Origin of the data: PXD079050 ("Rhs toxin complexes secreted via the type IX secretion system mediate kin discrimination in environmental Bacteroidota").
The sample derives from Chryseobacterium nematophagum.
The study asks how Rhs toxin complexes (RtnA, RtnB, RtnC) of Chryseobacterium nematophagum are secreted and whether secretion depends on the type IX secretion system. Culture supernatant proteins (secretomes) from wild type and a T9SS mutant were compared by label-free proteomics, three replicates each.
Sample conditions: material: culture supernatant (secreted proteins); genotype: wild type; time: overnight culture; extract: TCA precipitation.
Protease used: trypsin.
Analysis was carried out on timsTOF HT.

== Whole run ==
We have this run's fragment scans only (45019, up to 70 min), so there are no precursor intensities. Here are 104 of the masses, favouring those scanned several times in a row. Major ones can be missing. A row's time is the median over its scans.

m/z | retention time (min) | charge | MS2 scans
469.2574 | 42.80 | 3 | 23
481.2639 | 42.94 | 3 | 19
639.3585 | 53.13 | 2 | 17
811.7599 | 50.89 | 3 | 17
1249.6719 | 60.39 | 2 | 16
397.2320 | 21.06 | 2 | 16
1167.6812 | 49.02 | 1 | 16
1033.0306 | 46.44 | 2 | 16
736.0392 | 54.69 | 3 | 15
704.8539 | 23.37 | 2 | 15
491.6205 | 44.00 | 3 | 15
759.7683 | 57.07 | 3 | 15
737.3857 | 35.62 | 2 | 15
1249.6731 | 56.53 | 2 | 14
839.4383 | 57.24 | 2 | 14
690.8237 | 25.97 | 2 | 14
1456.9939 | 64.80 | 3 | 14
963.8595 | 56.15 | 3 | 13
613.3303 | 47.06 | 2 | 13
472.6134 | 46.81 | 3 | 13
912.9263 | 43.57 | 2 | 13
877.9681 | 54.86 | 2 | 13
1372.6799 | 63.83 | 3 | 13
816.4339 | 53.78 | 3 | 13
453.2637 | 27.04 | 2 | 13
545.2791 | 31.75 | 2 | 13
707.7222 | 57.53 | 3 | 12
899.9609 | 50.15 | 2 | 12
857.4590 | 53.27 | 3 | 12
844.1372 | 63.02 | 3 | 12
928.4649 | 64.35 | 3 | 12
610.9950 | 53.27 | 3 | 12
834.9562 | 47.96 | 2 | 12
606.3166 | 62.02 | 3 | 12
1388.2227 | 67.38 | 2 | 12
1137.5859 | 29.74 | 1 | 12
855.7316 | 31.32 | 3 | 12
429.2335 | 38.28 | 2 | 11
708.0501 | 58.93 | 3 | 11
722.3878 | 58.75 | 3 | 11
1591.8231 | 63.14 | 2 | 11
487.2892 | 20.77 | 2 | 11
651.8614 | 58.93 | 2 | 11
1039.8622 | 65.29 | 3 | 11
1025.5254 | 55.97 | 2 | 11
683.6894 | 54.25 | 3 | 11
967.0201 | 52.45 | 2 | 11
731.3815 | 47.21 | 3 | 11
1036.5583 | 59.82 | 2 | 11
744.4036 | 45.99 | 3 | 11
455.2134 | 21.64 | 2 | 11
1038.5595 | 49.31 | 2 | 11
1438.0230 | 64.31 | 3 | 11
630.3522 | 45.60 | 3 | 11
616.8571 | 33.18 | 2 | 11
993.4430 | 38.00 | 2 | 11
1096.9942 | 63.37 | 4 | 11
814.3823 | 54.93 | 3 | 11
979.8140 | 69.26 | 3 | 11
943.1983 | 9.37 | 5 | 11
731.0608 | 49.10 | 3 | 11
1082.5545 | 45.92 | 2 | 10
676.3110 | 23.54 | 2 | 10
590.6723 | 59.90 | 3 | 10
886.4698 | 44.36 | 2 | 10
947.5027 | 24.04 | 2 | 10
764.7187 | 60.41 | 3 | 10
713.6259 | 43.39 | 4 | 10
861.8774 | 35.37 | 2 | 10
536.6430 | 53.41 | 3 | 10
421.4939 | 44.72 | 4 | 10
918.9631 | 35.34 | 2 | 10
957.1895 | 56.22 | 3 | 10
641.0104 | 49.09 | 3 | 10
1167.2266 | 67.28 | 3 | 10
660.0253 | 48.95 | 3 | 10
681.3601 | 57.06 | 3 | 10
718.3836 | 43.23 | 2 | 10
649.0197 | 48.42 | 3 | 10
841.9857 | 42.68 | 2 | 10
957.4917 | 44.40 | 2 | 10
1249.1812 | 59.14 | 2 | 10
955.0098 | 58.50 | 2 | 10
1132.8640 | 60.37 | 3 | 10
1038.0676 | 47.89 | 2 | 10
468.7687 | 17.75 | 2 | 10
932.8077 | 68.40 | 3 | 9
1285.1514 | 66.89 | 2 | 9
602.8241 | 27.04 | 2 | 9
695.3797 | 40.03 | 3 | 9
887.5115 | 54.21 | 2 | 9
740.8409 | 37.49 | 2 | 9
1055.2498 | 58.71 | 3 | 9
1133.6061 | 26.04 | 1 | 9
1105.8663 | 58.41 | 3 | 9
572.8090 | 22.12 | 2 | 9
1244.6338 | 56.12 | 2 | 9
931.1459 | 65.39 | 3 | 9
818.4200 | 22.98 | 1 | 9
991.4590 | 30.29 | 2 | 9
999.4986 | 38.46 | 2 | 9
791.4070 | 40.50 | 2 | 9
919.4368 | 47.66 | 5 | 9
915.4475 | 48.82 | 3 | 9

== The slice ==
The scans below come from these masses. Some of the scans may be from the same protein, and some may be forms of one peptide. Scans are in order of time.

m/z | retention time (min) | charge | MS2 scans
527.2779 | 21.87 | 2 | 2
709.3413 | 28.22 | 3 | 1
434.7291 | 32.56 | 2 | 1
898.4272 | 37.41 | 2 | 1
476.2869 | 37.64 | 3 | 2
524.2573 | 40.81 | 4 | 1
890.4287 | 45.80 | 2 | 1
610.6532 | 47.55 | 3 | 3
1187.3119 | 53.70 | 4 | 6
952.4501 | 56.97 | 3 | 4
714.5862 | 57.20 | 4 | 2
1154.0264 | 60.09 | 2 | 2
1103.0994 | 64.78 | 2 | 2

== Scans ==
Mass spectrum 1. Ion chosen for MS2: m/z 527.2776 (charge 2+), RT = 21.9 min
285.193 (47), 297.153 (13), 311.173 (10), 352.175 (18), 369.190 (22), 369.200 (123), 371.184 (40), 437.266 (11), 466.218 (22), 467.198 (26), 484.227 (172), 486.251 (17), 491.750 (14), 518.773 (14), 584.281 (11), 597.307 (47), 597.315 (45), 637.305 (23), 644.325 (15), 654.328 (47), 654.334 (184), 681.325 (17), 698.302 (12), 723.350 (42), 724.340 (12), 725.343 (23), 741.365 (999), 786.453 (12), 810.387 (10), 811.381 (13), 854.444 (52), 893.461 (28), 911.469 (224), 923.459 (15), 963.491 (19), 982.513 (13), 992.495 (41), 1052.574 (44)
Sequence: AAGISGLN[+0.9840]GHR - near certain, 99%
From: Phosphoserine aminotransferase (serC, A0A3M7LCU4)
Peak identities:
ion	m/z
y3 +GHR	369.200
y4 +N[+0.9840]	484.227
y5 +L	597.307
y6 +G	654.334
y7 +S	741.365
y7^2+	371.184
y8 +I	854.444
y9 +G	911.469
y10 +A	982.513
y10^2+	491.750
y3-17	352.175
y4-18	466.218
y4-17	467.198
y6-17	637.305
y7-18	723.350
y7-17	724.340
y9-18	893.461
b9-17	725.343

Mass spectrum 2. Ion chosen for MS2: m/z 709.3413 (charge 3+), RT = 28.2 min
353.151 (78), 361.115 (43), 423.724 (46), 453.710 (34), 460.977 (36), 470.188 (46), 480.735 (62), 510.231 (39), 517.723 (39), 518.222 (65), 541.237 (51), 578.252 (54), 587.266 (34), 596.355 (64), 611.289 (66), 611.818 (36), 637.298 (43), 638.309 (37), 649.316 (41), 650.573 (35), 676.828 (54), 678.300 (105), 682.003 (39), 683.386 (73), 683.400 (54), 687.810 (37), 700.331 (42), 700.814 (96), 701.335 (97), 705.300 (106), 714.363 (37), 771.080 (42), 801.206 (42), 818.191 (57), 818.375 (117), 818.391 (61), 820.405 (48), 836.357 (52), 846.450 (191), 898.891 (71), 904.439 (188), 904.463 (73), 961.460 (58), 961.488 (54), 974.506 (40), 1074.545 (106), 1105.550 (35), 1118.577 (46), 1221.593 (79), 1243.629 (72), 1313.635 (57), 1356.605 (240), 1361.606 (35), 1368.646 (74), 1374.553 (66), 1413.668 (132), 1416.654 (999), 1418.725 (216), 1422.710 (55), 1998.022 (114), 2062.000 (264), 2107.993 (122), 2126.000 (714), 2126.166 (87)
Sequence: TGRENM[+15.9949]LSM[+15.9949]LDYSQHIAK - very likely, 90%
From: Phosphoserine aminotransferase (serC, A0A3M7LCU4)
Peak identities:
ion	m/z
y5	596.355
y6 +S	683.386
y7 +Y	846.450
y7^2+	423.724
y8 +D	961.460
y9 +L	1074.545
y10 +M[+15.9949]	1221.593
y10^2+	611.289
b6	705.300
b6^2+	353.151
b7 +L	818.375
b5-17	541.237
b9-18^2+	517.723
b9-17^2+	518.222
parent	2126.000

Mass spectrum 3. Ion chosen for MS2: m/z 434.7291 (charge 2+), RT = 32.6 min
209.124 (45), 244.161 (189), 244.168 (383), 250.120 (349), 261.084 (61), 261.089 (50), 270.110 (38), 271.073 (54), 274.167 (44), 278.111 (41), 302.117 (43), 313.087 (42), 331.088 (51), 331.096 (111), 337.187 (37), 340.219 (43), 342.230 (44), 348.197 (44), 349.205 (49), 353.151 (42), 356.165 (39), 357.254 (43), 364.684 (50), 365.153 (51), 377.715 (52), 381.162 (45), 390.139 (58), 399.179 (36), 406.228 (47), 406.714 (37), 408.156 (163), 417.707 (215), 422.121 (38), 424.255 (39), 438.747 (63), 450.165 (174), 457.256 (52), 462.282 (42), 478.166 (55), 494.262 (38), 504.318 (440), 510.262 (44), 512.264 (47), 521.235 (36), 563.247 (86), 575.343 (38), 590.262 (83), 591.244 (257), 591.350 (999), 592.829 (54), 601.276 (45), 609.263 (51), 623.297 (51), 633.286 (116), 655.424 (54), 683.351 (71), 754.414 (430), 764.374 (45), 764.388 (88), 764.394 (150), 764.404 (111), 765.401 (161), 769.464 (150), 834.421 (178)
Sequence: NYSFIPK - near certain, 98%
From: Phosphoserine aminotransferase (serC, A0A3M7LCU4)
Peak identities:
ion	m/z
y2 +PK	244.168
y3 +I	357.254
y4 +F	504.318
y5 +S	591.350
y6 +Y	754.414
y6^2+	377.715
b2 +NY	278.111
y3-17	340.219
b2-17	261.089
a2	250.120

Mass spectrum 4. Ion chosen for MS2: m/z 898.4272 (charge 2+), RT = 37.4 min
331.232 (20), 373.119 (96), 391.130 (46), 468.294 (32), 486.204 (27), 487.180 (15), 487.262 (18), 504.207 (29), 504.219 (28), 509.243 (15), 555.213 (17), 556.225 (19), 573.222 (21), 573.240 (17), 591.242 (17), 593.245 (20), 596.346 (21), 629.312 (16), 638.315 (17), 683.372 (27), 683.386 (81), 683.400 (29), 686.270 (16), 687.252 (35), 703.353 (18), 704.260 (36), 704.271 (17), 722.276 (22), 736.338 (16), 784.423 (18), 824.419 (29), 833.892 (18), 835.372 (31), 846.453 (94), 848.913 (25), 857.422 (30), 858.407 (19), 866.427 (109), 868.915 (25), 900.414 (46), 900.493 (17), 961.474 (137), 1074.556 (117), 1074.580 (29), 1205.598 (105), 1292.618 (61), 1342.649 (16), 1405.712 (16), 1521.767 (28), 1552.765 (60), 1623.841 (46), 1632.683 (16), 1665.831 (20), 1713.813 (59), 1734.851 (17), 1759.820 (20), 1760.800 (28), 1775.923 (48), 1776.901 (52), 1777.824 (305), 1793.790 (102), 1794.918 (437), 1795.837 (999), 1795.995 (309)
Compared with scan 2, this peptide measures about 330.16 Da lighter. The peaks in common include scan 2's y5, y6, y7, y8 and y9.
Sequence: ENM[+15.9949]LSMLDYSQHIAK - near certain, 99%
From: Phosphoserine aminotransferase (serC, A0A3M7LCU4)
Peak identities:
ion	m/z
y3 +IAK	331.232
y4 +H	468.294
y5 +Q	596.346
y6 +S	683.386
y7 +Y	846.453
y8 +D	961.474
y9 +L	1074.556
y10 +M	1205.598
y11 +S	1292.618
y12 +L	1405.712
y12^2+	703.353
y13 +M[+15.9949]	1552.765
y14^2+ +N	833.892
b3 +ENM[+15.9949]	391.130
b4 +L	504.207
b5 +S	591.242
b6 +M	722.276
b7 +L	835.372
y11-17^2+	638.315
b3-18	373.119
b4-18	486.204
b4-17	487.180
b5-18	573.240
b6-18	704.271
b14-17	1632.683
parent-64^2+	866.427
parent	1795.837

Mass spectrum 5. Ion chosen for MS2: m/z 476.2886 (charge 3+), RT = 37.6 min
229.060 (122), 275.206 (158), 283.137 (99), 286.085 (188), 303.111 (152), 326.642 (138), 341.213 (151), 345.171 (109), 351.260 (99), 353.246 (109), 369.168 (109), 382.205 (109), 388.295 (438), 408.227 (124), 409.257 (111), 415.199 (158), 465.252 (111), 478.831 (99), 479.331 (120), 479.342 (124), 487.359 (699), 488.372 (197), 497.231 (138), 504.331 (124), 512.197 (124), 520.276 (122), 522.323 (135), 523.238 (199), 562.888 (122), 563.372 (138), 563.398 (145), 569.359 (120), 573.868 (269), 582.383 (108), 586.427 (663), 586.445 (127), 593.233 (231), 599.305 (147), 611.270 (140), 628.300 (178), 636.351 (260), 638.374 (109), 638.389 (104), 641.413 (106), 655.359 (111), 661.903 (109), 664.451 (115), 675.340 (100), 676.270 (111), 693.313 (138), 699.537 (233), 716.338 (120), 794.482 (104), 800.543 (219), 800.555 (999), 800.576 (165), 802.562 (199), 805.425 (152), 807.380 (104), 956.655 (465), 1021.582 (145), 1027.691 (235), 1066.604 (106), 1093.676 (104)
Sequence: NMGPAGVTLVVIKK - near certain, 99%
From: Phosphoserine aminotransferase (serC, A0A3M7LCU4)
Peak identities:
ion	m/z
y2 +KK	275.206
y3 +I	388.295
y4 +V	487.359
y5 +V	586.427
y7 +TL	800.555
y9 +GV	956.655
y9^2+	478.831
y10 +A	1027.691
b3 +NMG	303.111
y12-18^2+	582.383
b2-17	229.060
b3-17	286.085
int(GPAG)	283.137

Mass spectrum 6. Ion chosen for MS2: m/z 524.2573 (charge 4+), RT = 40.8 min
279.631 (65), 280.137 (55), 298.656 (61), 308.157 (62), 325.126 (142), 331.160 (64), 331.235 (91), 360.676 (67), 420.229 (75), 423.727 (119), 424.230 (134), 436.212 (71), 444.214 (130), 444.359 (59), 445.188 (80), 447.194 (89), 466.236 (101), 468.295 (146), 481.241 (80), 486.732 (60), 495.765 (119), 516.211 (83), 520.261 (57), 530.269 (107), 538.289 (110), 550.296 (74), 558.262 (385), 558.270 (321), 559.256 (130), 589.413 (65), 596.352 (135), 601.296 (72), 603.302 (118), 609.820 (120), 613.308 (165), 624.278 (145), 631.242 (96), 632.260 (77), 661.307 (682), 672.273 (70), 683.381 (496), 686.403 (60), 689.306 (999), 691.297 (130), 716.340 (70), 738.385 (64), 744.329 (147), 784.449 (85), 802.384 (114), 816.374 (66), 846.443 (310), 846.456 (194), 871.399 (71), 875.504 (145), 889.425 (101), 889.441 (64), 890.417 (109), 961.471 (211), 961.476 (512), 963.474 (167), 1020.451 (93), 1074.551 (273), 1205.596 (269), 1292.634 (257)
Relative to scan 2, the neutral mass is about 32.00 Da lighter. Recurring here: scan 2's y5, y6, y7, y7^2+, y8 and y9.
Sequence: TGRENMLSMLDYSQHIAK - near certain, 99%
From: Phosphoserine aminotransferase (serC, A0A3M7LCU4)
Peak identities:
ion	m/z
y3 +IAK	331.235
y4 +H	468.295
y5 +Q	596.352
y6 +S	683.381
y7 +Y	846.443
y7^2+	423.727
y8 +D	961.476
y8^2+	481.241
y9 +L	1074.551
y10 +M	1205.596
y10^2+	603.302
y11 +S	1292.634
y15^2+	890.417
b4	444.214
b5 +N	558.262
b5^2+	279.631
b6 +M	689.306
b7 +L	802.384
b8 +S	889.425
b9 +M	1020.451
b6-17	672.273
b8-18	871.399
b8-18^2+	436.212
b10-18^2+	558.270
a5	530.269
a6	661.307

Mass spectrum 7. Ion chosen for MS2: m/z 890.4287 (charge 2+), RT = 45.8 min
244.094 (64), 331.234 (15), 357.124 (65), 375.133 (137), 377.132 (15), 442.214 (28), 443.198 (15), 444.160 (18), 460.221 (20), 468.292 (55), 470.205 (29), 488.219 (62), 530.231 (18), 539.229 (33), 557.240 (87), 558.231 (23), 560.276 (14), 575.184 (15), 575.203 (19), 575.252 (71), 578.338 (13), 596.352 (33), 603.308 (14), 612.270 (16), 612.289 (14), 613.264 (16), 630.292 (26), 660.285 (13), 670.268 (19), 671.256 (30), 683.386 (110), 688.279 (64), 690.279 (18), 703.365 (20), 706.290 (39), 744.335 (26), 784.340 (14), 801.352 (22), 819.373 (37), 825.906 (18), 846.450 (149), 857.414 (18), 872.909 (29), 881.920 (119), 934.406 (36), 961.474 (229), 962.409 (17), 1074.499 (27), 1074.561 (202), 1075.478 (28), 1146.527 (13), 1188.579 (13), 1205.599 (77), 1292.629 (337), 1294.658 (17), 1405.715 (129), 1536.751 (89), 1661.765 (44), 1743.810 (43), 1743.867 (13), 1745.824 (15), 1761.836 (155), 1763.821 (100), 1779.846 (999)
Relative to scan 4, this peptide measures about 16.00 Da lighter. The peaks in common include scan 4's y6, y7, y8, y9, y10, y11, y12 and y12^2+. Moved by the same mass: that scan's b3 to 375.133, b4 to 488.219, b5 to 575.252, b6 to 706.290, b7 to 819.373.
Sequence: ENMLSMLDYSQHIAK - near certain, 99%
From: Phosphoserine aminotransferase (serC, A0A3M7LCU4)
Peak identities:
ion	m/z
y3 +IAK	331.234
y4 +H	468.292
y5 +Q	596.352
y6 +S	683.386
y7 +Y	846.450
y8 +D	961.474
y9 +L	1074.561
y10 +M	1205.599
y10^2+	603.308
y11 +S	1292.629
y12 +L	1405.715
y12^2+	703.365
y13 +M	1536.751
y14^2+ +N	825.906
b2 +EN	244.094
b3 +M	375.133
b4 +L	488.219
b5 +S	575.252
b6 +M	706.290
b7 +L	819.373
b8 +D	934.406
y10-17	1188.579
b3-18	357.124
b4-18	470.205
b5-18	557.240
b5-17	558.231
b6-18	688.279
b7-18	801.352
a4	460.221
parent-17^2+	881.920
parent	1779.846

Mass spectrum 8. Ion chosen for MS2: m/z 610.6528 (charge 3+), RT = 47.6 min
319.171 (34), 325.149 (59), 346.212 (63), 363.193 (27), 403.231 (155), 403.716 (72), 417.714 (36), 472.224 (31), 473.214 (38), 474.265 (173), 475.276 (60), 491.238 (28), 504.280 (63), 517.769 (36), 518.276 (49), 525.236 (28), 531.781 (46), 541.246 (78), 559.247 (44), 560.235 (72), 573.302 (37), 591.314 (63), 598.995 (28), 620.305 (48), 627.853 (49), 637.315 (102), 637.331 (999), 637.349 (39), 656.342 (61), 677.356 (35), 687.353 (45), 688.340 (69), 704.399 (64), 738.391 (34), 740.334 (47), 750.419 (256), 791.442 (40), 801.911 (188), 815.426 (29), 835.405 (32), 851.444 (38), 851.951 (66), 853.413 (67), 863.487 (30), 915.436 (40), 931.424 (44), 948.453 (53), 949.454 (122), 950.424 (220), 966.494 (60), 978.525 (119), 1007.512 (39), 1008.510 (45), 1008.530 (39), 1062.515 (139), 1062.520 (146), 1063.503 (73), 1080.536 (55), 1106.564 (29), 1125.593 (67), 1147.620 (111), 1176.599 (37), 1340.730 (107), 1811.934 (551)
Sequence: QVDFSKFDLIYAGAQK - near certain, 99%
From: Phosphoserine aminotransferase (serC, A0A3M7LCU4)
Peak identities:
ion	m/z
y3 +AQK	346.212
y4 +G	403.231
y5 +A	474.265
y6 +Y	637.331
y6^2+	319.171
y7 +I	750.419
y8 +L	863.487
y9 +D	978.525
y10 +F	1125.593
y12 +SK	1340.730
y14^2+ +DF	801.911
y15^2+ +V	851.444
b9	1080.536
y6-17	620.305
b3-18	325.149
b4-18	472.224
b5-18	559.247
b5-17	560.235
b6-18	687.353
b6-17	688.340
b7-17	835.405
b7-18^2+	417.714
b8-18	949.454
b8-17	950.424
b9-18	1062.520
b9-17	1063.503
b10-17	1176.599
int(KFDL)	504.280
y15^2+ 13C	851.951

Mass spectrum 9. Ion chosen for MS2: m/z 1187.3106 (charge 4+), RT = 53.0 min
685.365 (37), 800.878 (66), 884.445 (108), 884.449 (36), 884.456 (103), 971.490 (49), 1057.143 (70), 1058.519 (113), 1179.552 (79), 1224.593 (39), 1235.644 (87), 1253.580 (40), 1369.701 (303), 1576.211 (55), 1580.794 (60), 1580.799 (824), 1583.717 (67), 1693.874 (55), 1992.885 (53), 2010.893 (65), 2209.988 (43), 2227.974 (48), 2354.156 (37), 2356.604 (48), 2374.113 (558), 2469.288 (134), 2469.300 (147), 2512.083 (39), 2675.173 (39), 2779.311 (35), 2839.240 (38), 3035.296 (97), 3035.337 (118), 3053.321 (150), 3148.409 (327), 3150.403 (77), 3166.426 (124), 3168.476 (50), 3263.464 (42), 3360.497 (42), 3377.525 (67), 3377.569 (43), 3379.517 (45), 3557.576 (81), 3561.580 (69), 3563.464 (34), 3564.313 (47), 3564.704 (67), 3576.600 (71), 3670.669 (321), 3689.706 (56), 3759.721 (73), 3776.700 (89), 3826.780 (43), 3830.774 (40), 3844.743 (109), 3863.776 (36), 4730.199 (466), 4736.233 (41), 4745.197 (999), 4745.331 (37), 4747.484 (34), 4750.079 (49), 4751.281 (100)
Sequence: unidentified

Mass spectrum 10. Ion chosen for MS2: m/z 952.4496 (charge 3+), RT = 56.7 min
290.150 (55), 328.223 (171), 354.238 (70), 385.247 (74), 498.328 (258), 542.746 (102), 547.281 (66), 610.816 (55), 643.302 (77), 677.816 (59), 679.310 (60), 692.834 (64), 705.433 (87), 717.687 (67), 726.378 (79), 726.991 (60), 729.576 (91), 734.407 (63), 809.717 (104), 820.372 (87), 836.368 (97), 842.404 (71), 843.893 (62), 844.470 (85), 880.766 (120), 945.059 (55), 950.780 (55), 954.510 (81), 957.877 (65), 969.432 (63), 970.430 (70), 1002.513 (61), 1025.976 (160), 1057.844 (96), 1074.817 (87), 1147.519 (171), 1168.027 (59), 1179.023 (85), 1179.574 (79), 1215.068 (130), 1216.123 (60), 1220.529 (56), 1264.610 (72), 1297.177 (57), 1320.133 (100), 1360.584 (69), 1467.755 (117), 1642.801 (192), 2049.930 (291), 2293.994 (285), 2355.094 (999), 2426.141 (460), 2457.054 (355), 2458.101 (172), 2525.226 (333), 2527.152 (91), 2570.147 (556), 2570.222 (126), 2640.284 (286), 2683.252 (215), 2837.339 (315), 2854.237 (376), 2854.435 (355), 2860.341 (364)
Sequence: ATLLYDEIDHNPLFETFC[+57.0215]EKEDR - near certain, 99%
From: Phosphoserine aminotransferase (serC, A0A3M7LCU4)
Peak identities:
ion	m/z
y2 +DR	290.150
y4 +KE	547.281
y6 +C[+57.0215]E	836.368
y8^2+ +TF	542.746
y10 +FE	1360.584
y16	2049.930
y18 +DE	2293.994
y18^2+	1147.519
y19 +Y	2457.054
y20 +L	2570.147
y21 +L	2683.252
b11^2+	643.302
b14 +PLF	1642.801
y19-17^2+	1220.529
int(TLL)	328.223

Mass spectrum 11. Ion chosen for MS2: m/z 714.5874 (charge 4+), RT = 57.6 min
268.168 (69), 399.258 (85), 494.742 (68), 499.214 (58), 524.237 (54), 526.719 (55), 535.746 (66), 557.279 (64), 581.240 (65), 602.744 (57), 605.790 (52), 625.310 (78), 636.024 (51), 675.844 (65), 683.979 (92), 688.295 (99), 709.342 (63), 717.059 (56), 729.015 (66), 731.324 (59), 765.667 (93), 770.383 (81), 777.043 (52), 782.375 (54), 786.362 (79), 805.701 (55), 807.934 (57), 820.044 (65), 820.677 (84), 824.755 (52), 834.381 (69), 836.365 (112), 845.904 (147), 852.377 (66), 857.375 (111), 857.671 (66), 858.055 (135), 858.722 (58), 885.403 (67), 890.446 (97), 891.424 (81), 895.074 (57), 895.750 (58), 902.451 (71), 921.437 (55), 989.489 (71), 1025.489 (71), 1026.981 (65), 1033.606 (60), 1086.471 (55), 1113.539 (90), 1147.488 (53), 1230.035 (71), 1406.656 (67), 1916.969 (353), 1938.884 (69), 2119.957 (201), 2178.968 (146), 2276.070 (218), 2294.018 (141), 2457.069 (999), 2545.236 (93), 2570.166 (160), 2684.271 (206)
Same neutral mass as scan 10, at another charge. Shared peaks include scan 10's y6, y18, y19 and y20.
Sequence: ATLLYDEIDHNPLFETFC[+57.0215]EKEDR - very likely, 90%
From: Phosphoserine aminotransferase (serC, A0A3M7LCU4)
Peak identities:
ion	m/z
y6	836.365
y12^3+	524.237
y16^2+	1025.489
y16^3+	683.979
y17 +E	2178.968
y18 +D	2294.018
y18^2+	1147.488
y19 +Y	2457.069
y20 +L	2570.166
y20^3+	857.375
y21^3+ +L	895.074
b4	399.258
y13-17^2+	834.381
b3-18	268.168

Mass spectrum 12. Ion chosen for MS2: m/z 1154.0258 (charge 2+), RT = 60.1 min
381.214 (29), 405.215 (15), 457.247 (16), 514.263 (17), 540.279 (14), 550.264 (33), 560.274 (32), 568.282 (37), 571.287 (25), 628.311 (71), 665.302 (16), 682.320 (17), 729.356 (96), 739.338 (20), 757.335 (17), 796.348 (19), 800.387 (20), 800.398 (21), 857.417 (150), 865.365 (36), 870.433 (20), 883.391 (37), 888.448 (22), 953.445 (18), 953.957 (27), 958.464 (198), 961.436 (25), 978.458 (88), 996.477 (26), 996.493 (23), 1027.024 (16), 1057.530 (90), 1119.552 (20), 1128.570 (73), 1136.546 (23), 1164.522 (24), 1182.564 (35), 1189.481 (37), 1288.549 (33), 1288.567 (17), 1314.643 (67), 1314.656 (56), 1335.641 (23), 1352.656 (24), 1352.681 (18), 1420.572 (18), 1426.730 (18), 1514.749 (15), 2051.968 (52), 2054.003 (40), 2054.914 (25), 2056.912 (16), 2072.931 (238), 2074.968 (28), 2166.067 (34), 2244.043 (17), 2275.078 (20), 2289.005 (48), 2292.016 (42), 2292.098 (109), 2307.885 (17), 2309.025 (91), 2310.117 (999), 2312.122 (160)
Sequence: SFPEVNTLMVC[+57.0215]DMSSDIFSK - very likely, 90%
From: Phosphoserine aminotransferase (serC, A0A3M7LCU4)
Peak identities:
ion	m/z
y3 +FSK	381.214
y10	1189.481
y11 +V	1288.549
y18	2072.931
b5	560.274
b8 +NTL	888.448
y18-18	2054.914
b8-18	870.433

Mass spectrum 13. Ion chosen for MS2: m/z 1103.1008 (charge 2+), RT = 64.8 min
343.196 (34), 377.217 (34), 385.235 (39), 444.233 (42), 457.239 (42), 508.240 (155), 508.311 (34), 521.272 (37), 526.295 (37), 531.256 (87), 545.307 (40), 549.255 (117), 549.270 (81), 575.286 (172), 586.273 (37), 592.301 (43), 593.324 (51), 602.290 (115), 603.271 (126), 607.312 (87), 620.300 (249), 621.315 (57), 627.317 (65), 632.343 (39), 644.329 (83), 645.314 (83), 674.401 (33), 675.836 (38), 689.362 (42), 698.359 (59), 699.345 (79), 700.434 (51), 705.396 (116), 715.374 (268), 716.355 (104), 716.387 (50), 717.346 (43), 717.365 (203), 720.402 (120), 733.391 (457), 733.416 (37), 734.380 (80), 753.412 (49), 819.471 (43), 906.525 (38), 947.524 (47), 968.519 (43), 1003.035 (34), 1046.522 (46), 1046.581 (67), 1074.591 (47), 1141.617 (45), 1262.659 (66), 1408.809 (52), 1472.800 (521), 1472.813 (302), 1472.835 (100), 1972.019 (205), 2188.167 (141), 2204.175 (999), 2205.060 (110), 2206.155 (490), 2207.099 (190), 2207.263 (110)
Sequence: ASLYNALPLESVQVLVDVM[+15.9949]K - near certain, 99%
From: Phosphoserine aminotransferase (serC, A0A3M7LCU4)
Peak identities:
ion	m/z
y4	508.240
y5 +V	607.312
y6 +L	720.402
y7 +V	819.471
y8 +Q	947.524
y9 +V	1046.581
y11 +ES	1262.659
y13 +PL	1472.800
b5	549.270
b6 +A	620.300
b7 +L	733.391
y13-64	1408.809
b5-18	531.256
b6-18	602.290
b6-17	603.271
b7-18	715.374
b7-17	716.355
a5	521.272
a7	705.396

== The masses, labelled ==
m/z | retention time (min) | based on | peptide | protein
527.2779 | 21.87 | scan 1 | AAGISGLN[+0.9840]GHR | serC
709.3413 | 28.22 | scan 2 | TGRENM[+15.9949]LSM[+15.9949]LDYSQHIAK | serC
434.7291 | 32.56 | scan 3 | NYSFIPK | serC
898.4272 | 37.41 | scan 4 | ENM[+15.9949]LSMLDYSQHIAK | serC
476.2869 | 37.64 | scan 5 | NMGPAGVTLVVIKK | serC
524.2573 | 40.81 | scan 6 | TGRENMLSMLDYSQHIAK | serC
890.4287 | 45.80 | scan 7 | ENMLSMLDYSQHIAK | serC
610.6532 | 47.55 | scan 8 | QVDFSKFDLIYAGAQK | serC
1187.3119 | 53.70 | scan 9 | unknown | -
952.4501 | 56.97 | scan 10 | ATLLYDEIDHNPLFETFC[+57.0215]EKEDR | serC
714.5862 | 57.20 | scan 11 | ATLLYDEIDHNPLFETFC[+57.0215]EKEDR | serC
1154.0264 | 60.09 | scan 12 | SFPEVNTLMVC[+57.0215]DMSSDIFSK | serC
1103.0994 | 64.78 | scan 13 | ASLYNALPLESVQVLVDVM[+15.9949]K | serC

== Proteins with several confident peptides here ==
- Scans 1, 2, 3, 4, 5, 6, 7, 8, 10, 11, 12 and 13: 9 peptides of Phosphoserine aminotransferase (serC, A0A3M7LCU4). These scans cover residues 126-132, 158-207, 213-230, 269-291, 315-325 and 332-351 of its 354 residues.